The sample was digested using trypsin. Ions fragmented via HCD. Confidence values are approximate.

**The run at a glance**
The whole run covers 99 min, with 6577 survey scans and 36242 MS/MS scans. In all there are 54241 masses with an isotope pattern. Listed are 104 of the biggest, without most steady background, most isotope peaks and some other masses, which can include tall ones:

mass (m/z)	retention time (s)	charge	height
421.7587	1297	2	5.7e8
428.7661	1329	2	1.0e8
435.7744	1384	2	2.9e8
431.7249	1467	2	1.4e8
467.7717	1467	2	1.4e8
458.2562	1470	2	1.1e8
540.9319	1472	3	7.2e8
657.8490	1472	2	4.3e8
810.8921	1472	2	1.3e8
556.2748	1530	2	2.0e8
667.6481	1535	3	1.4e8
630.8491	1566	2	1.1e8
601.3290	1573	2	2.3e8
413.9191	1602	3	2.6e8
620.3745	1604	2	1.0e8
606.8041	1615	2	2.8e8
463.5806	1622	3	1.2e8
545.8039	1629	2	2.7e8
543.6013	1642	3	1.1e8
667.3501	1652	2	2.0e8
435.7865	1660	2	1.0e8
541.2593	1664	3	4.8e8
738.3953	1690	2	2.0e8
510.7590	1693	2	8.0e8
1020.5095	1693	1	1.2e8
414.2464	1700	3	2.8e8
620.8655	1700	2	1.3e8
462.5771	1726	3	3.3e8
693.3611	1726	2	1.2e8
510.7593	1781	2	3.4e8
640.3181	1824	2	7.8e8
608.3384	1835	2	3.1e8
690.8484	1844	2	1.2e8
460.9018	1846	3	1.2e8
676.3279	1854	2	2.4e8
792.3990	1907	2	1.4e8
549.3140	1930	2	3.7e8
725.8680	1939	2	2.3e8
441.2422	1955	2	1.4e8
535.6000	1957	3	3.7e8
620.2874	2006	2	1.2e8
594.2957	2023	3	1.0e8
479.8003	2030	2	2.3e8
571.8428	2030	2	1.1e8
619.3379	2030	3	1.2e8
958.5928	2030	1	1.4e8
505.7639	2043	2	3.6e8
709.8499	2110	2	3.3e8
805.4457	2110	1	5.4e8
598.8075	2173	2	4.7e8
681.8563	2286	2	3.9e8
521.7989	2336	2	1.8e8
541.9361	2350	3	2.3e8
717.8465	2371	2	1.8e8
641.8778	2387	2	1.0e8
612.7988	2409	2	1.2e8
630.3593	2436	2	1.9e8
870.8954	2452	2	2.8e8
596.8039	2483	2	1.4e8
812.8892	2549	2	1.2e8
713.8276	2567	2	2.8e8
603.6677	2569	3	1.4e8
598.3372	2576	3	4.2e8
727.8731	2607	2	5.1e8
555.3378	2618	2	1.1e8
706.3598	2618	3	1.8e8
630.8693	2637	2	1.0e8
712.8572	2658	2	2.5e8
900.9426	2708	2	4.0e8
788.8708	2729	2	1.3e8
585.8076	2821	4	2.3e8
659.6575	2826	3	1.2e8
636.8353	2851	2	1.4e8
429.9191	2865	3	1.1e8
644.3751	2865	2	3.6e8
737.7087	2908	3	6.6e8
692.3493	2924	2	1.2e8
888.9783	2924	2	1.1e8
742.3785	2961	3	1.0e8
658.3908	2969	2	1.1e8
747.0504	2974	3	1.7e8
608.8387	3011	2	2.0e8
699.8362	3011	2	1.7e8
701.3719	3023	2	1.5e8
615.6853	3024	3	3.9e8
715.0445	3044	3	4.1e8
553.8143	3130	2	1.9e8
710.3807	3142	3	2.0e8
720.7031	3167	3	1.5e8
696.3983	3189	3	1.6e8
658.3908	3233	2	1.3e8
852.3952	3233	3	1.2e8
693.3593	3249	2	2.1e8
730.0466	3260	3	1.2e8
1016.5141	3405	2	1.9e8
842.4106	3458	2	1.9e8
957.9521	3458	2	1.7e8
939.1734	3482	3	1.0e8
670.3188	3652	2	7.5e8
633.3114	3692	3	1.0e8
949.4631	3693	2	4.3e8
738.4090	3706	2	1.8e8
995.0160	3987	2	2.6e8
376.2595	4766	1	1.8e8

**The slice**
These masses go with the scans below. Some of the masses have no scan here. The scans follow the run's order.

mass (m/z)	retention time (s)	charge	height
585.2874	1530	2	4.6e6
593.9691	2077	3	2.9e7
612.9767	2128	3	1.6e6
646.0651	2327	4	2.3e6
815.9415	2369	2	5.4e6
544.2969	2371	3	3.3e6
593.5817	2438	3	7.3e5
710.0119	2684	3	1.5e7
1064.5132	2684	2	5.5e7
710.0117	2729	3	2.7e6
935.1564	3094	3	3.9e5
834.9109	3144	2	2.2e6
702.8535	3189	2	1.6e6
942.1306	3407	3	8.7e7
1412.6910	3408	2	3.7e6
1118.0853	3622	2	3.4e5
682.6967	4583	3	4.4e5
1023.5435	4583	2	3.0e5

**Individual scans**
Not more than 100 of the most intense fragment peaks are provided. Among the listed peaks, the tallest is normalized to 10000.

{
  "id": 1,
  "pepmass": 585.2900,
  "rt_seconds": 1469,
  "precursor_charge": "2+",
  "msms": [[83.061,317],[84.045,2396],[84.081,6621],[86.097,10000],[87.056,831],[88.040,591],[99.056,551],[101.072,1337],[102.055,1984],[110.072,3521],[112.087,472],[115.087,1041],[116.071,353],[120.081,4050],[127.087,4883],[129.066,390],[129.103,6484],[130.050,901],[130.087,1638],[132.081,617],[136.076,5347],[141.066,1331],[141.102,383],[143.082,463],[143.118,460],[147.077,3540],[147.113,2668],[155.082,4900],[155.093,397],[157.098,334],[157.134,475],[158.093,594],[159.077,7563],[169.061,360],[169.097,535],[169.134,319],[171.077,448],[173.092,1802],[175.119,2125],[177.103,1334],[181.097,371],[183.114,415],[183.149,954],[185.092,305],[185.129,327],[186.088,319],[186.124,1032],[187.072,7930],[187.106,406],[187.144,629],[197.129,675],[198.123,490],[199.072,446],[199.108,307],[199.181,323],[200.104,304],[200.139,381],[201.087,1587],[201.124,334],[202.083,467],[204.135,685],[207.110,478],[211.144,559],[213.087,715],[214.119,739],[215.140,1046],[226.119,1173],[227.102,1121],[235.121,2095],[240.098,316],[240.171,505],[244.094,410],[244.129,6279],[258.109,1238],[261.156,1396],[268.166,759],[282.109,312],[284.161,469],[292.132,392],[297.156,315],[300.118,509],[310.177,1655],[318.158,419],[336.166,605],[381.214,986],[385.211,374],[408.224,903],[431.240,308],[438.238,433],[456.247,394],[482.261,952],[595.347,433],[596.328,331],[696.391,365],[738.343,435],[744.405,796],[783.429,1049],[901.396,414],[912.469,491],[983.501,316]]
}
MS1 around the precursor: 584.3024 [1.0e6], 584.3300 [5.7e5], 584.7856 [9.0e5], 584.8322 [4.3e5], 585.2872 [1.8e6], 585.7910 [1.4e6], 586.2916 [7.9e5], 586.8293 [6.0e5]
Peak labels: 147.113 -> y1 +K; 310.177 -> y2 +Y; 381.214 -> y3 +A; 482.261 -> y4 +T; 595.347 -> y5 +L; 696.391 -> y6 +T; 783.429 -> y7 +S; 912.469 -> y8 +E; 983.501 -> y9 +A; 187.072 -> b2 +DA; 258.109 -> b3 +A; 129.103 -> y1-H2O; 130.087 -> y1-NH3; 169.061 -> b2-H2O; 240.098 -> b3-H2O; 88.040 -> a1; 159.077 -> a2; 84.045 -> imm. E-H2O; 84.081 -> imm. K-NH3; 86.097 -> imm. L/I; 102.055 -> imm. E; 136.076 -> imm. Y
Likeliest peptide: DAAESTLTAYK
Assignment confidence: very high

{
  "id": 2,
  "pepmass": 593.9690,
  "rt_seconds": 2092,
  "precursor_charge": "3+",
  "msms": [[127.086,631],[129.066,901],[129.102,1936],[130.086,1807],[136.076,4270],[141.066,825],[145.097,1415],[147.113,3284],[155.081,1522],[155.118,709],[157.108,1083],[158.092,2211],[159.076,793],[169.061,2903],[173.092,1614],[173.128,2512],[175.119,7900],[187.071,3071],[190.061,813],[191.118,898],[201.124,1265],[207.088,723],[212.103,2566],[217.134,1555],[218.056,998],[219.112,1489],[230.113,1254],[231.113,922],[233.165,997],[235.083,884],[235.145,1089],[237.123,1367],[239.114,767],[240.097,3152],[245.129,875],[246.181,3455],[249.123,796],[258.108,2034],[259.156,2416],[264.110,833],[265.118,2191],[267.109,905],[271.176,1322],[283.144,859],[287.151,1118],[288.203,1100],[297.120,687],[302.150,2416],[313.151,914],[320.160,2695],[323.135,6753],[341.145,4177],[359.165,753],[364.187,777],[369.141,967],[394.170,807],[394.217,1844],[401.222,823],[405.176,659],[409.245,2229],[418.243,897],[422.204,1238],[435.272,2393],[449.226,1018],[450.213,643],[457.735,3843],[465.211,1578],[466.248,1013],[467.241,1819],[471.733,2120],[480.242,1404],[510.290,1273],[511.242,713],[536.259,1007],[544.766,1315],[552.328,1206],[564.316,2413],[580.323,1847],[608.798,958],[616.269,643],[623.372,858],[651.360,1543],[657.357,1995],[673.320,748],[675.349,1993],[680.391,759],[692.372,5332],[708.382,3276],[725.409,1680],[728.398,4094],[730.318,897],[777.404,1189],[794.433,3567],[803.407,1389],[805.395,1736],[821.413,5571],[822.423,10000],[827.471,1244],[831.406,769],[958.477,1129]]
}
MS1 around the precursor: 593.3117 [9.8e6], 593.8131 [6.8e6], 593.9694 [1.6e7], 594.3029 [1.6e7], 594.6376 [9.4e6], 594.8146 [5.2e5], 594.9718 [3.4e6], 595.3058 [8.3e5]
Peak labels: 175.119 -> y1 +R; 288.203 -> y2 +L; 435.272 -> y3 +F; 564.316 -> y4 +E; 692.372 -> y5 +Q; 821.413 -> y6 +E; 958.477 -> y7 +H; 467.241 -> b3 +RFY; 580.323 -> b4 +L; 651.360 -> b5 +A; 708.382 -> b6 +G; 822.423 -> b7 +N; 480.242 -> b8^2 +H; 544.766 -> b9^2 +E; 608.798 -> b10^2 +Q; 673.320 -> b11^2 +E; 157.108 -> y1-H2O; 158.092 -> y1-NH3; 271.176 -> y2-NH3; 418.243 -> y3-NH3; 675.349 -> y5-NH3; 287.151 -> b2-NH3; 449.226 -> b3-H2O; 450.213 -> b3-NH3; 805.395 -> b7-NH3; 471.733 -> b8-NH3^2; 536.259 -> b9-NH3^2; 552.328 -> a4; 680.391 -> a6; 794.433 -> a7; 405.176 -> internal-QEF; 136.076 -> imm. Y
Likeliest peptide: RFYLAGNHEQEFLR
Assignment confidence: very high
Further peaks fit a co-eluting peptide: EGATVAFTYVK (2+), giving 147.113 -> y1; 187.071 -> b2; 246.181 -> y2; 258.108 -> b3; 409.245 -> y3; 510.290 -> y4; 657.357 -> y5; 728.398 -> y6; 827.471 -> y7

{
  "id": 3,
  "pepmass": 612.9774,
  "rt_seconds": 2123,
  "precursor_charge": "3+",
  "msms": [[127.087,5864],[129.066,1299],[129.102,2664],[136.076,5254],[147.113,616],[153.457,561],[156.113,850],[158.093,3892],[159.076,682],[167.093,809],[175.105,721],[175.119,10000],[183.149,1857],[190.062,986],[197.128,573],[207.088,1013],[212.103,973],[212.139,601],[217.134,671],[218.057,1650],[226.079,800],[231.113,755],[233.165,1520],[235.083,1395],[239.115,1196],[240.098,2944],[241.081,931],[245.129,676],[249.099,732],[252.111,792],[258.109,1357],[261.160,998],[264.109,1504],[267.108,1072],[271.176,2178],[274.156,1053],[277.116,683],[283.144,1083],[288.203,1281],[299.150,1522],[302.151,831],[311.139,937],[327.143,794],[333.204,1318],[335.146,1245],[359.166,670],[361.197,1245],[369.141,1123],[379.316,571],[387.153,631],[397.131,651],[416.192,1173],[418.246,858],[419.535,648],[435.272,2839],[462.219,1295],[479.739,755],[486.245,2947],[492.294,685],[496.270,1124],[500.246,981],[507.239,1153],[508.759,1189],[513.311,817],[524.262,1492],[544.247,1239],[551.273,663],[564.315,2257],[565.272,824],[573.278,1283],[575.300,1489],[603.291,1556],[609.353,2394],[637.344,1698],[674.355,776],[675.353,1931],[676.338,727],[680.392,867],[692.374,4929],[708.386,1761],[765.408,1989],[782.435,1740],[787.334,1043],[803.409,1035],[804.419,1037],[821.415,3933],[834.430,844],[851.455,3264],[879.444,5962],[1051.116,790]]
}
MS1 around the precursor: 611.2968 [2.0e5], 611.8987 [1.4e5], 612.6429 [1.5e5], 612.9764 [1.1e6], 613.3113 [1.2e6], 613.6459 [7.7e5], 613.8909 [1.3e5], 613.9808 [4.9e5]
Relative to scan 2, this peptide measures about 57.03 Da heavier. The peaks in common include that scan's y1, y2, y3, y4, y5 and y6. Moved by the same mass: scan 2's b3 to 524.262, b4 to 637.344, b5 to 708.386, b6 to 765.408, b7 to 879.444.
Peak labels: 175.119 -> y1 +R; 288.203 -> y2 +L; 435.272 -> y3 +F; 564.315 -> y4 +E; 692.374 -> y5 +Q; 821.415 -> y6 +E; 479.739 -> y7^2 +H; 565.272 -> y9^2 +GN; 361.197 -> b2 +[Carbamidomethyl]-RF; 524.262 -> b3 +Y; 637.344 -> b4 +L; 708.386 -> b5 +A; 765.408 -> b6 +G; 879.444 -> b7 +N; 508.759 -> b8^2 +H; 573.278 -> b9^2 +E; 158.093 -> y1-NH3; 271.176 -> y2-NH3; 418.246 -> y3-NH3; 674.355 -> y5-H2O; 675.353 -> y5-NH3; 803.409 -> y6-H2O; 507.239 -> b3-NH3; 500.246 -> b8-NH3^2; 333.204 -> a2; 496.270 -> a3; 609.353 -> a4; 680.392 -> a5; 851.455 -> a7; 129.066 -> internal-AG; 233.165 -> internal-FL-CO; 239.115 -> internal-HE-CO; 240.098 -> internal-EQ-H2O; 249.099 -> internal-HE-H2O; 252.111 -> internal-NH; 258.109 -> internal-EQ; 261.160 -> internal-FL; 267.108 -> internal-HE; 277.116 -> internal-EF; 283.144 -> internal-FY-CO; 311.139 -> internal-FY; 369.141 -> internal-EQE-H2O; 387.153 -> internal-EQE; 136.076 -> imm. Y; 804.419 -> y6-H2O isotope
Likeliest peptide: [Carbamidomethyl]-RFYLAGNHEQEFLR
Assignment confidence: moderate

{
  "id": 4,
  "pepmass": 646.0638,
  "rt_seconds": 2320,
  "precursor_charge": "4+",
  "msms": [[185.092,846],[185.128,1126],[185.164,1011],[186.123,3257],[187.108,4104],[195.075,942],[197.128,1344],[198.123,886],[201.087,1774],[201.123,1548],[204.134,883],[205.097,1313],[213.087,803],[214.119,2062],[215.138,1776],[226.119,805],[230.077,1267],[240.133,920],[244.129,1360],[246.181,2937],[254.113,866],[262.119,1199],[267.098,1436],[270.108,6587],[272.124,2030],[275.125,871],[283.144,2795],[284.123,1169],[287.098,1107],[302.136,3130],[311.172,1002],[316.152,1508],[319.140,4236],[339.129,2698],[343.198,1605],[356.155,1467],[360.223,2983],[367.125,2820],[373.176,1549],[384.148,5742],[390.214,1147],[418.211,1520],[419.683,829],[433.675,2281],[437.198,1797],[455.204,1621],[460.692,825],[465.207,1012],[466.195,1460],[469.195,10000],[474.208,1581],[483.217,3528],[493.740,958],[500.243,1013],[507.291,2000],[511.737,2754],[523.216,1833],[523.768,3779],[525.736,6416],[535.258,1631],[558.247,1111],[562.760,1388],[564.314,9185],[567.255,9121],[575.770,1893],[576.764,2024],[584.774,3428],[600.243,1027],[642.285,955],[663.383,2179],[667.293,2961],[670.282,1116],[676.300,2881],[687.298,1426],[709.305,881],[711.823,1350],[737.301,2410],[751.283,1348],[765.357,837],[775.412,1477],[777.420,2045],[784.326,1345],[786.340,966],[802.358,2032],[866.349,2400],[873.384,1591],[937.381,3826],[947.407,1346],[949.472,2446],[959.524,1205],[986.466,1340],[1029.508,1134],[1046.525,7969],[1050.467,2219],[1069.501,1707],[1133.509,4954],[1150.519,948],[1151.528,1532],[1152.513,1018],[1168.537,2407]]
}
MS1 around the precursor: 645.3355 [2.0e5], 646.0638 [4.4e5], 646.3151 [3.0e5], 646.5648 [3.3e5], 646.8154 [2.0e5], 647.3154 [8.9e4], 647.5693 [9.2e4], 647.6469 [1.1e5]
Peak labels: none made
Likeliest peptide: no reliable match

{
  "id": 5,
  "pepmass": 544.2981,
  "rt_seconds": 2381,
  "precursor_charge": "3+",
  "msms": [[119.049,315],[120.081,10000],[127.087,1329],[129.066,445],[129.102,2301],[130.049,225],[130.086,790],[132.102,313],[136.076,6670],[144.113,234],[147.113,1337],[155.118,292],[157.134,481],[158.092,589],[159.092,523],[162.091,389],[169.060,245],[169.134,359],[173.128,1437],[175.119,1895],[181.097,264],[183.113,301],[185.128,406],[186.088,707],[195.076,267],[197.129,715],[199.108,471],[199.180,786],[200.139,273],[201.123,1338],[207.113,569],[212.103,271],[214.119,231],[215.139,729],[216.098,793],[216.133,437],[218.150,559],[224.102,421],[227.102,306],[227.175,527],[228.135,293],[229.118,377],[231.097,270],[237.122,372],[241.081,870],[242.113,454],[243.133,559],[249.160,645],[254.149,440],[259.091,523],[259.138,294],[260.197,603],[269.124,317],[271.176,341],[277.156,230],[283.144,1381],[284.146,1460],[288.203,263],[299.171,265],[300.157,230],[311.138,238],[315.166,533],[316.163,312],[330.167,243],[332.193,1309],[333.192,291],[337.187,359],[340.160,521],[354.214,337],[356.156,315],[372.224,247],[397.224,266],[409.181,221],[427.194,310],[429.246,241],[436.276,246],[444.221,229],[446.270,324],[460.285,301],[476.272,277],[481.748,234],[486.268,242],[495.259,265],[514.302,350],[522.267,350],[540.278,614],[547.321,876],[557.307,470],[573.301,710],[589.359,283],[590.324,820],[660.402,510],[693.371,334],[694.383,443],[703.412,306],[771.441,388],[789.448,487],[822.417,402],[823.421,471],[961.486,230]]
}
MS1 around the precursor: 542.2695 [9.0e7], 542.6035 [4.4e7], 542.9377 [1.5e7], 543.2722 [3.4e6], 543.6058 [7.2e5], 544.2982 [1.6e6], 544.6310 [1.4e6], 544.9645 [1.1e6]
Peak labels: 147.113 -> y1 +K; 218.150 -> y2 +A; 332.193 -> y3 +N; 460.285 -> y4 +K; 547.321 -> y5 +S; 660.402 -> y6 +L; 789.448 -> y7 +E; 129.102 -> y1-H2O; 130.086 -> y1-NH3; 200.139 -> y2-H2O; 201.123 -> y2-NH3; 315.166 -> y3-NH3; 771.441 -> y7-H2O
Likeliest peptide: VSREQIEELSKNAK
Assignment confidence: high

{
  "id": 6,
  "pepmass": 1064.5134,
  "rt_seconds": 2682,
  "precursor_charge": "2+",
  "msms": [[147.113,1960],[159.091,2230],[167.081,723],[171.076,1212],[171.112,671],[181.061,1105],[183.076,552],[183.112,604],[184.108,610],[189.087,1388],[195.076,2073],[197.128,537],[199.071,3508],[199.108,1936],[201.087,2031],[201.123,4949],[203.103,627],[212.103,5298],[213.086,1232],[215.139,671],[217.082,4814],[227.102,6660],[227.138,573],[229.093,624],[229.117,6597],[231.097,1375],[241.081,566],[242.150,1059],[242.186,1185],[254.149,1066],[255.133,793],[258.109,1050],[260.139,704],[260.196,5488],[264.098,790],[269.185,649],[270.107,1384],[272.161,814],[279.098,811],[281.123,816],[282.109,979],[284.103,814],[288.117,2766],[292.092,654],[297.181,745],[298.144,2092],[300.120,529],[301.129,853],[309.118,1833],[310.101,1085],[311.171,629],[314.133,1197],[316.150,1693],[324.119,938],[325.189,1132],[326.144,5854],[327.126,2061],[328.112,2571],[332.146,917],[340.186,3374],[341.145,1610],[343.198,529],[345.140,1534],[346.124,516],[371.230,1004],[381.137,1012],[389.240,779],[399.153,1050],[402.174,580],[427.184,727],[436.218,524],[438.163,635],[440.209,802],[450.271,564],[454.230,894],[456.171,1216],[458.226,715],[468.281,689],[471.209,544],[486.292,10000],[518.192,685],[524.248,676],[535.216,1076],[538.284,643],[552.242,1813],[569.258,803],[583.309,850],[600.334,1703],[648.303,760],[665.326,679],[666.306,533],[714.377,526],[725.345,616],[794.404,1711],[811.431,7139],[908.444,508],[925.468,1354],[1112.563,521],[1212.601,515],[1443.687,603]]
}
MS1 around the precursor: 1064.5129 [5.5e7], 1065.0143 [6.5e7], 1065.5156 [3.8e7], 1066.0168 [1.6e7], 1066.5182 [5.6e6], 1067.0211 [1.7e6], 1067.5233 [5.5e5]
Peak labels: 147.113 -> y1 +K; 260.196 -> y2 +L; 389.240 -> y3 +E; 486.292 -> y4 +P; 600.334 -> y5 +N; 714.377 -> y6 +N; 811.431 -> y7 +P; 925.468 -> y8 +N; 1212.601 -> y10 +TW; 229.117 -> b2 +VE; 316.150 -> b3 +S; 242.186 -> y2-H2O; 371.230 -> y3-H2O; 468.281 -> y4-H2O; 583.309 -> y5-NH3; 794.404 -> y7-NH3; 908.444 -> y8-NH3; 427.184 -> b4-H2O; 201.123 -> a2; 242.150 -> internal-AGL; 254.149 -> internal-GLT-H2O; 258.109 -> internal-EAG; 270.107 -> internal-SEA-H2O; 272.161 -> internal-GLT; 288.117 -> internal-SEA; 314.133 -> internal-TET-H2O; 326.144 -> internal-NPN; 328.112 -> internal-ESE-H2O; 332.146 -> internal-TET; 340.186 -> internal-PEL; 341.145 -> internal-NPE; 343.198 -> internal-AGLT; 345.140 -> internal-SEAG; 346.124 -> internal-ESE; 402.174 -> internal-TWN; 454.230 -> internal-NPEL; 552.242 -> internal-PNNPE; 665.326 -> internal-PNNPEL; 159.091 -> imm. W
Likeliest peptide: VESEAGLTETWNPNNPELK
Assignment confidence: very high

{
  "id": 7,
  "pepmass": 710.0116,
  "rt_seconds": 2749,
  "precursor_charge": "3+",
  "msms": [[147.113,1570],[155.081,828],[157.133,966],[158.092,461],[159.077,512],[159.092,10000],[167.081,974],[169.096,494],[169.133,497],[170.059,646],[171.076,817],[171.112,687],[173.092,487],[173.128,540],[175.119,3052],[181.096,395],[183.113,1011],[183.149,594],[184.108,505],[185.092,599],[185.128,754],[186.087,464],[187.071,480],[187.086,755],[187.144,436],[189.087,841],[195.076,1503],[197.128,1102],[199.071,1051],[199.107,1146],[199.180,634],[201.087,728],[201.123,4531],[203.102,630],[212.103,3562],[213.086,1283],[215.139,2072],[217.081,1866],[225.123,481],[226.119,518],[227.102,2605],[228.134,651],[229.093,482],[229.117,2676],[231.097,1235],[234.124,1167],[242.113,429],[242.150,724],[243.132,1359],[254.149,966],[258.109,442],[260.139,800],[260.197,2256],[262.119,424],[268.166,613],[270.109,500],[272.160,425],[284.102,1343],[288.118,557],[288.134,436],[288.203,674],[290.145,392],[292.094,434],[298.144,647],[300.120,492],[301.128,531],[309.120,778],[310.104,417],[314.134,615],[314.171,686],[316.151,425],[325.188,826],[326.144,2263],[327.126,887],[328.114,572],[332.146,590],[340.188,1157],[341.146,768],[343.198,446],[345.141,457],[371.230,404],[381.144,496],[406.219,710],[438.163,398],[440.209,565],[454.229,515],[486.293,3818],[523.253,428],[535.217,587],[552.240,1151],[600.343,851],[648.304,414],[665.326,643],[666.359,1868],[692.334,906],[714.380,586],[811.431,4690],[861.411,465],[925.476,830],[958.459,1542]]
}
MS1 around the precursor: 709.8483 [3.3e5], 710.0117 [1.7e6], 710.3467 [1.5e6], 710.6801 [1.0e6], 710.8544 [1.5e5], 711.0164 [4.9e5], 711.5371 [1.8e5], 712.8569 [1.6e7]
The same neutral mass as scan 6, in a different charge state. The peaks in common include that scan's b3, y1, y2, y4, y5, y6, y7 and y8.
Peak labels: 147.113 -> y1 +K; 260.197 -> y2 +L; 486.293 -> y4 +PE; 600.343 -> y5 +N; 714.380 -> y6 +N; 811.431 -> y7 +P; 406.219 -> y7^2; 925.476 -> y8 +N; 229.117 -> b2 +VE; 316.151 -> b3 +S; 371.230 -> y3-H2O; 298.144 -> b3-H2O; 201.123 -> a2; 242.150 -> internal-AGL; 254.149 -> internal-GLT-H2O; 258.109 -> internal-EAG; 270.109 -> internal-SEA-H2O; 272.160 -> internal-GLT; 288.118 -> internal-SEA; 314.134 -> internal-TET-H2O; 326.144 -> internal-NPN; 332.146 -> internal-TET; 340.188 -> internal-PEL; 341.146 -> internal-NPE; 343.198 -> internal-AGLT; 345.141 -> internal-SEAG; 454.229 -> internal-NPEL; 552.240 -> internal-PNNPE; 665.326 -> internal-PNNPEL; 159.092 -> imm. W
Likeliest peptide: VESEAGLTETWNPNNPELK
Assignment confidence: very high

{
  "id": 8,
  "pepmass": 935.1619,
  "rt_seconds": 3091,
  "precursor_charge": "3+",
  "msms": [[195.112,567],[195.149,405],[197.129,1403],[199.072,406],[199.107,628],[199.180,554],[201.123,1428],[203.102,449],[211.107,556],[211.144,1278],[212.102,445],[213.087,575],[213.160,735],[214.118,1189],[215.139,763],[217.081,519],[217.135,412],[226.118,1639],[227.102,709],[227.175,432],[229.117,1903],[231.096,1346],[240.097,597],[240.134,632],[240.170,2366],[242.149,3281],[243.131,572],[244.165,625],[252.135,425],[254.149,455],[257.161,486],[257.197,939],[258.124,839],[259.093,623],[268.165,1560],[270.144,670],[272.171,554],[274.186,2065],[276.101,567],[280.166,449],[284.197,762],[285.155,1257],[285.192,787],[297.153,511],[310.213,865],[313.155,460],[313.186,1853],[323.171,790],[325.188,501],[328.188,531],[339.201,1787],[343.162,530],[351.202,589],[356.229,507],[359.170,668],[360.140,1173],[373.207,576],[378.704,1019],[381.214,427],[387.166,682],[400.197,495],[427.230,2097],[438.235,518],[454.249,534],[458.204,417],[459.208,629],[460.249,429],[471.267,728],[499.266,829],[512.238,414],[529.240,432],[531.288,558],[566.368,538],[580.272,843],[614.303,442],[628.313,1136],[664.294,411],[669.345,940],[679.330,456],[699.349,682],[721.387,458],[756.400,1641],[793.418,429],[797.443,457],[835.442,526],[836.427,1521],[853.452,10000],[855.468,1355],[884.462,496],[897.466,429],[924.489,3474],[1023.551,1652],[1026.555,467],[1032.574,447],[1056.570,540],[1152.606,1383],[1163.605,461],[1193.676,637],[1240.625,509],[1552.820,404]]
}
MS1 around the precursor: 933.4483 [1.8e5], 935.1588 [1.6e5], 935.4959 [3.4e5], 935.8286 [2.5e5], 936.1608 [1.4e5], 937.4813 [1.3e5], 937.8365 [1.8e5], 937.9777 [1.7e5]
Peak labels: 274.186 -> y2 +VR; 460.249 -> y4 +GE; 531.288 -> y5 +A; 756.400 -> y7 +PQ; 378.704 -> y7^2; 853.452 -> y8 +P; 427.230 -> y8^2; 924.489 -> y9 +A; 1023.551 -> y10 +V; 1152.606 -> y11 +E; 242.149 -> b3 +AAV; 313.186 -> b4 +A; 499.266 -> b5 +W; 628.313 -> b6 +E; 699.349 -> b7 +A; 884.462 -> b9 +GK; 1193.676 -> b12 +PLV; 1552.820 -> b15 +TEE; 257.161 -> y2-NH3; 835.442 -> y8-H2O; 836.427 -> y8-NH3; 1163.605 -> b23-H2O^2; 285.192 -> a4; 268.165 -> internal-VAP; 297.153 -> internal-PQA; 310.213 -> internal-PLV; 323.171 -> internal-PPQ; 328.188 -> internal-VEV; 360.140 -> internal-TEE; 387.166 -> internal-AWE; 458.204 -> internal-AWEA; 459.208 -> internal-VTEE; 580.272 -> internal-PPQAGE; 669.345 -> internal-PLVTEE
Likeliest peptide: AAVAWEAGKPLVTEEVEVAPPQAGEVR
Assignment confidence: very high

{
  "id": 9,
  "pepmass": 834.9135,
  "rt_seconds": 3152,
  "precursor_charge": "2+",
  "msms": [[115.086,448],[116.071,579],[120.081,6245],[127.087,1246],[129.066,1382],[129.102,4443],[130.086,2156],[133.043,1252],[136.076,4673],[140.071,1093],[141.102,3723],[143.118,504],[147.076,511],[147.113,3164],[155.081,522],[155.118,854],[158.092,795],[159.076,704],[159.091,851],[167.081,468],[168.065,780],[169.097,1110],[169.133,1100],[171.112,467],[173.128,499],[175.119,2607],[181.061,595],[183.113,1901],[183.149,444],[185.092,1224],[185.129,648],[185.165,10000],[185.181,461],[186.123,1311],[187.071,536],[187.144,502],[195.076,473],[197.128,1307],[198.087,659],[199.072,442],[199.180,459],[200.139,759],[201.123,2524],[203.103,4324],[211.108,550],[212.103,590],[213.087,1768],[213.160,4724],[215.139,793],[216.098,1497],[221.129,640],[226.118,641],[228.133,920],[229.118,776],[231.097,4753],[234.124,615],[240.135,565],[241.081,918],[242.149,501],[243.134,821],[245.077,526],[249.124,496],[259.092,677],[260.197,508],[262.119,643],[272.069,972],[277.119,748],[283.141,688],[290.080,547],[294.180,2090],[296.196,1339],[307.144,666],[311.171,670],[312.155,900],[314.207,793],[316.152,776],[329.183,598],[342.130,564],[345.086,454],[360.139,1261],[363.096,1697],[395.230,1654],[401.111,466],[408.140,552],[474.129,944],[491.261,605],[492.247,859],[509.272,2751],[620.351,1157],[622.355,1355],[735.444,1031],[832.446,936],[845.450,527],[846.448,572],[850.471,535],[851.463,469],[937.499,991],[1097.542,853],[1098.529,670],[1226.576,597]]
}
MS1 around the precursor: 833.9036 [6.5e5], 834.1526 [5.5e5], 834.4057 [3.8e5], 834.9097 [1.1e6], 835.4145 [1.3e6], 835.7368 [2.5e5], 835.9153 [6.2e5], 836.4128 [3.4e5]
Peak labels: 147.113 -> y1 +K; 294.180 -> y2 +F; 395.230 -> y3 +T; 509.272 -> y4 +N; 622.355 -> y5 +L; 735.444 -> y6 +L; 850.471 -> y7 +D; 937.499 -> y8 +S; 1226.576 -> y10 +EC[Carbamidomethyl]; 213.160 -> b2 +LV; 314.207 -> b3 +T; 129.102 -> y1-H2O; 130.086 -> y1-NH3; 491.261 -> y4-H2O; 492.247 -> y4-NH3; 296.196 -> b3-H2O; 185.165 -> a2; 311.171 -> internal-LNT-H2O; 316.152 -> internal-SDL; 329.183 -> internal-LNT; 342.130 -> internal-TEE-H2O; 345.086 -> internal-C[Carbamidomethyl]SD-H2O; 360.139 -> internal-TEE; 363.096 -> internal-C[Carbamidomethyl]SD; 120.081 -> imm. F; 133.043 -> imm. C(cam)
Likeliest peptide: LVTEEC[Carbamidomethyl]SDLLNTFK
Assignment confidence: very high

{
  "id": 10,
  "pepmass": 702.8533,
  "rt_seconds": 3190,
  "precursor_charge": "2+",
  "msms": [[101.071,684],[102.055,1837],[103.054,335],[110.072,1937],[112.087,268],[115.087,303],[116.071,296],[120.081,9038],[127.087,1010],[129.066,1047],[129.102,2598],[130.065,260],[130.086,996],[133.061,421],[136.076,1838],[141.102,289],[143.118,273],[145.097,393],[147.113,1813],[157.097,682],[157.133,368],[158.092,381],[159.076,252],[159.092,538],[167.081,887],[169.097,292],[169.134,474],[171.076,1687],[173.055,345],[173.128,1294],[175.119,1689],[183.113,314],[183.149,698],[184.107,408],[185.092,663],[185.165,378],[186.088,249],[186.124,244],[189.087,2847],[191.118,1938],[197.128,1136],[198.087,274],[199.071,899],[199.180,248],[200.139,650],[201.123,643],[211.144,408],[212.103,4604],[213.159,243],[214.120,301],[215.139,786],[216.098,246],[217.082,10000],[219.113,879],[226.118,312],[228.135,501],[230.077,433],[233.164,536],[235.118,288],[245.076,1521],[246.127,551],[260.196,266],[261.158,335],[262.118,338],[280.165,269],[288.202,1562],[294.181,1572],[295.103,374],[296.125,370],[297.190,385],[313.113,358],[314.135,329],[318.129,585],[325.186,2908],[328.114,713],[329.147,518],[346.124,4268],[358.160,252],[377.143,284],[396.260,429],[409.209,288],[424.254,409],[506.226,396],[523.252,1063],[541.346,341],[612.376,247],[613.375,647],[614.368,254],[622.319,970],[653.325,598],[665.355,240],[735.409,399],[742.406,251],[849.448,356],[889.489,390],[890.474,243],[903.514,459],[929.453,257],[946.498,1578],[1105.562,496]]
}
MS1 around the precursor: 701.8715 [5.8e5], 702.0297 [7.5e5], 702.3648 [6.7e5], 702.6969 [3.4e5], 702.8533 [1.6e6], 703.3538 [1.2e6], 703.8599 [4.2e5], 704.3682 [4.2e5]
Peak labels: 147.113 -> y1 +K; 294.181 -> y2 +F; 409.209 -> y3 +D; 523.252 -> y4 +N; 622.319 -> y5 +V; 735.409 -> y6 +I; 849.448 -> y7 +N; 946.498 -> y8 +P; 217.082 -> b2 +TD; 346.124 -> b3 +E; 129.102 -> y1-H2O; 130.086 -> y1-NH3; 506.226 -> y4-NH3; 199.071 -> b2-H2O; 328.114 -> b3-H2O; 189.087 -> a2; 318.129 -> a3; 183.149 -> internal-IP-CO; 184.107 -> internal-PN-CO; 185.165 -> internal-IV-CO; 186.124 -> internal-VN-CO; 200.139 -> internal-NI-CO; 211.144 -> internal-IP; 212.103 -> internal-PN; 213.159 -> internal-IV; 214.120 -> internal-VN; 228.135 -> internal-NI; 230.077 -> internal-ND; 245.076 -> internal-DE; 325.186 -> internal-IPN; 329.147 -> internal-VND; 358.160 -> internal-DEI; 377.143 -> internal-NDF; 424.254 -> internal-PNIV; 653.325 -> internal-PNIVND; 102.055 -> imm. E; 120.081 -> imm. F
Likeliest peptide: TDEIPNIVNDFK
Assignment confidence: very high

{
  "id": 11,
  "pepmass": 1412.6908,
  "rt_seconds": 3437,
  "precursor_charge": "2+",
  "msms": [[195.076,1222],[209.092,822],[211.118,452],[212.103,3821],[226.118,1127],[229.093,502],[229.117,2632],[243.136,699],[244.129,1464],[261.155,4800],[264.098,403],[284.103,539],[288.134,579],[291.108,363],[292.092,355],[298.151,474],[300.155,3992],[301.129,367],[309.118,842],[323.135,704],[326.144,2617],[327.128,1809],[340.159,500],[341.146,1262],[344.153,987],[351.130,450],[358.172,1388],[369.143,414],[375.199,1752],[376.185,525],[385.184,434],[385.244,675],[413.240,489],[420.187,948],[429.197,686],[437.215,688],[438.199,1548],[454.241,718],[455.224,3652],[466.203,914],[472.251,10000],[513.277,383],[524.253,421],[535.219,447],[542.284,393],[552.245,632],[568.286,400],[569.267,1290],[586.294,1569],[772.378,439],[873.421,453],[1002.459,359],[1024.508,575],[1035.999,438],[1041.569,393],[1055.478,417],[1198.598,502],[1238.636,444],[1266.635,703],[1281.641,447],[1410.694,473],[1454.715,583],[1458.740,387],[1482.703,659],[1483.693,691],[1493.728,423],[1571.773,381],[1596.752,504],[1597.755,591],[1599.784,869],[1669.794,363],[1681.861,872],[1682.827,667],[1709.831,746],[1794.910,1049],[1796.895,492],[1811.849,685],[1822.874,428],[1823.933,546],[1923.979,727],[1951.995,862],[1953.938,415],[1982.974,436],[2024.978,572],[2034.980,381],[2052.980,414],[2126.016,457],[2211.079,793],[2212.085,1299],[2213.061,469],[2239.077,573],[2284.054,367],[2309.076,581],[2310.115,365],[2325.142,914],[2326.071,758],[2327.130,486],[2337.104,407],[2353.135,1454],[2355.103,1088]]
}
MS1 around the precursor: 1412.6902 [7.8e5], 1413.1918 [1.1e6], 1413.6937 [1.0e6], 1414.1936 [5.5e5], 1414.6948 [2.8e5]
Peak labels: 261.155 -> y2 +NK; 375.199 -> y3 +N; 472.251 -> y4 +P; 586.294 -> y5 +N; 772.378 -> y6 +W; 873.421 -> y7 +T; 1002.459 -> y8 +E; 1035.999 -> y18^2; 229.117 -> b2 +LD; 300.155 -> b3 +A; 413.240 -> b4 +L; 542.284 -> b5 +E; 1024.508 -> b9; 1266.635 -> b11 +IE; 1482.703 -> b13 +SE; 1596.752 -> b15 +GG; 1709.831 -> b16 +L; 2052.980 -> b19 +IET; 2239.077 -> b20 +W; 2353.135 -> b21 +N; 244.129 -> y2-NH3; 358.172 -> y3-NH3; 454.241 -> y4-H2O; 455.224 -> y4-NH3; 569.267 -> y5-NH3; 1454.715 -> y13-NH3; 1669.794 -> y15-H2O; 2034.980 -> b19-H2O; 385.244 -> a4; 1238.636 -> a11; 2211.079 -> a20; 2325.142 -> a21; 212.103 -> internal-NP; 229.093 -> internal-NN; 288.134 -> internal-TW; 301.129 -> internal-WN; 326.144 -> internal-NPN; 327.128 -> internal-PDN; 429.197 -> internal-DALE; 513.277 -> internal-NRIE; 1483.693 -> b13 isotope; 1597.755 -> b15 isotope; 2212.085 -> a20 isotope
Likeliest peptide: LDALEPDNRIESEGGLIETWNPNNK
Assignment confidence: very high

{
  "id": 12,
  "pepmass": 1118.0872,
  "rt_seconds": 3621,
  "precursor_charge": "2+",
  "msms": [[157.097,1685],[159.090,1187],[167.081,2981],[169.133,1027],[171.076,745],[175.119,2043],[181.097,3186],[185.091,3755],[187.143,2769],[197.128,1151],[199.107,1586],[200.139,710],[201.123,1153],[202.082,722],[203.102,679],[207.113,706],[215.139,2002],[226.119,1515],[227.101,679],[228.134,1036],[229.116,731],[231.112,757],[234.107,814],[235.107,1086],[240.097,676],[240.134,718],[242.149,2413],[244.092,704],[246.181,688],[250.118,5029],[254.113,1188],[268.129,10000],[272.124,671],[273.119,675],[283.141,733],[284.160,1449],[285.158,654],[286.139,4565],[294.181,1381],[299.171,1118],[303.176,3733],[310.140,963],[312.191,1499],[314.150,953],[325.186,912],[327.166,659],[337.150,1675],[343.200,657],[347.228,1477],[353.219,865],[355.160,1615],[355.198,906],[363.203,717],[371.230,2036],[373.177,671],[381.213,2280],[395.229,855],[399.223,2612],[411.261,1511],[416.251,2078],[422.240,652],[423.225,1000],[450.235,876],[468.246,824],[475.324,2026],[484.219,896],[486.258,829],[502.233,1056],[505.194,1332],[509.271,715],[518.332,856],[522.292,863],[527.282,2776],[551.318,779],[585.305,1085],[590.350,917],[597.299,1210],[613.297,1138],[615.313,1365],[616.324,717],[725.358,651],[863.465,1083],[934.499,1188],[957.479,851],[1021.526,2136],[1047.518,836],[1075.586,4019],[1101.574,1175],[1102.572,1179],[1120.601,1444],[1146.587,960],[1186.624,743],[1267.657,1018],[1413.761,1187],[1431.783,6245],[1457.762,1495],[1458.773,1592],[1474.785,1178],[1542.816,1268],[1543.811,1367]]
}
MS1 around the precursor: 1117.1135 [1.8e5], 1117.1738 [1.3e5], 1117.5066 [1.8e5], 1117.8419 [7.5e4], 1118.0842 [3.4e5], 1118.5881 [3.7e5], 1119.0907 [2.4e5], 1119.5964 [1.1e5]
Peak labels: none made
Likeliest peptide: no confident match

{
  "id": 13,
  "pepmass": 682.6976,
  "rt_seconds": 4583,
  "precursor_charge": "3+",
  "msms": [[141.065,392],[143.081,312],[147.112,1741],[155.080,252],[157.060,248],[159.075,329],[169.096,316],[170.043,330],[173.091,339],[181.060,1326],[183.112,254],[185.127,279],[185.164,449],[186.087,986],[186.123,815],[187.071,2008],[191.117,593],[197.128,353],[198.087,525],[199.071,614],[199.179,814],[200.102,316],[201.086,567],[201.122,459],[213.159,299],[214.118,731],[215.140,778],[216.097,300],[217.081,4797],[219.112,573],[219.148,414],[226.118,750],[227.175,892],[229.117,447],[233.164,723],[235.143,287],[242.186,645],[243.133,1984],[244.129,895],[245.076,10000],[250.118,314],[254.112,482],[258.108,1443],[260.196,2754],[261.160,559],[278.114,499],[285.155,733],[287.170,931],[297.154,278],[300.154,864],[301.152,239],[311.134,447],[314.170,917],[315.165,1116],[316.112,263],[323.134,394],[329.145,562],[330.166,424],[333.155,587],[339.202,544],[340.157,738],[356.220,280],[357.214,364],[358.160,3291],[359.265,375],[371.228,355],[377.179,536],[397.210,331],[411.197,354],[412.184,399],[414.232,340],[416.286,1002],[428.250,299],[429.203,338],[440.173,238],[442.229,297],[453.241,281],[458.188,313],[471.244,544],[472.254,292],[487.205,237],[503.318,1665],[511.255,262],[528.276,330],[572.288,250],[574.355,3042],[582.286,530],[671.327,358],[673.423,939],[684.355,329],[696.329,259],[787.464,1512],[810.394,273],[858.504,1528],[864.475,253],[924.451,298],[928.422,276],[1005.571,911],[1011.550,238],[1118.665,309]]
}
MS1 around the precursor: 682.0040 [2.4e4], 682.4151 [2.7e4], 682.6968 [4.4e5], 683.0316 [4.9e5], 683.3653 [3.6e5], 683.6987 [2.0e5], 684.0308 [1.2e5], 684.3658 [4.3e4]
Peak labels: 147.112 -> y1 +K; 260.196 -> y2 +L; 359.265 -> y3 +V; 416.286 -> y4 +G; 503.318 -> y5 +S; 574.355 -> y6 +A; 673.423 -> y7 +V; 787.464 -> y8 +N; 858.504 -> y9 +A; 1005.571 -> y10 +F; 245.076 -> b2 +DE; 358.160 -> b3 +L; 471.244 -> b4 +L; 671.327 -> b6 +EA; 928.422 -> b9 +AGE; 242.186 -> y2-H2O; 217.081 -> a2; 330.166 -> a3; 141.065 -> internal-AS-H2O; 143.081 -> internal-AA; 159.075 -> internal-AS; 173.091 -> internal-EA-CO; 185.164 -> internal-VL-CO; 186.087 -> internal-AN; 186.123 -> internal-NV-CO; 187.071 -> internal-GE; 191.117 -> internal-FA-CO; 198.087 -> internal-ASG-H2O; 199.179 -> internal-LL-CO; 200.102 -> internal-AAG; 201.086 -> internal-EA; 213.159 -> internal-VL; 214.118 -> internal-NV; 215.140 -> internal-EL-CO; 216.097 -> internal-ASG; 219.112 -> internal-FA; 226.118 -> internal-SGV-H2O; 227.175 -> internal-LL; 233.164 -> internal-LF-CO; 243.133 -> internal-EL; 244.129 -> internal-SGV; 258.108 -> internal-AGE; 261.160 -> internal-LF; 285.155 -> internal-ANV; 300.154 -> internal-GEL; 314.170 -> internal-LEA; 315.165 -> internal-VASG; 329.145 -> internal-EAAG; 333.155 -> internal-FAN; 356.220 -> internal-ELL; 357.214 -> internal-SGVL
Likeliest peptide: DELLEAAGELFANVASGVLK
Assignment confidence: very high

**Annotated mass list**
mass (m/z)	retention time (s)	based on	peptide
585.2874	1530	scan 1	DAAESTLTAYK
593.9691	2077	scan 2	RFYLAGNHEQEFLR
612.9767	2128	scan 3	[Carbamidomethyl]-RFYLAGNHEQEFLR (uncertain)
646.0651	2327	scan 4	not assigned
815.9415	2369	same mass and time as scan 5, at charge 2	VSREQIEELSKNAK
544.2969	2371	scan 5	VSREQIEELSKNAK
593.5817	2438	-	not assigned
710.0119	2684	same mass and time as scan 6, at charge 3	VESEAGLTETWNPNNPELK
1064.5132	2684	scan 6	VESEAGLTETWNPNNPELK
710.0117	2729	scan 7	VESEAGLTETWNPNNPELK
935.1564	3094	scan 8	AAVAWEAGKPLVTEEVEVAPPQAGEVR
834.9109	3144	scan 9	LVTEEC[Carbamidomethyl]SDLLNTFK
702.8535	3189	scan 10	TDEIPNIVNDFK
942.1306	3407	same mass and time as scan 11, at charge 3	LDALEPDNRIESEGGLIETWNPNNK
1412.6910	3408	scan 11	LDALEPDNRIESEGGLIETWNPNNK
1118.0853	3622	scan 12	not assigned
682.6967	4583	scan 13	DELLEAAGELFANVASGVLK
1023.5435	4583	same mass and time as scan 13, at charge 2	DELLEAAGELFANVASGVLK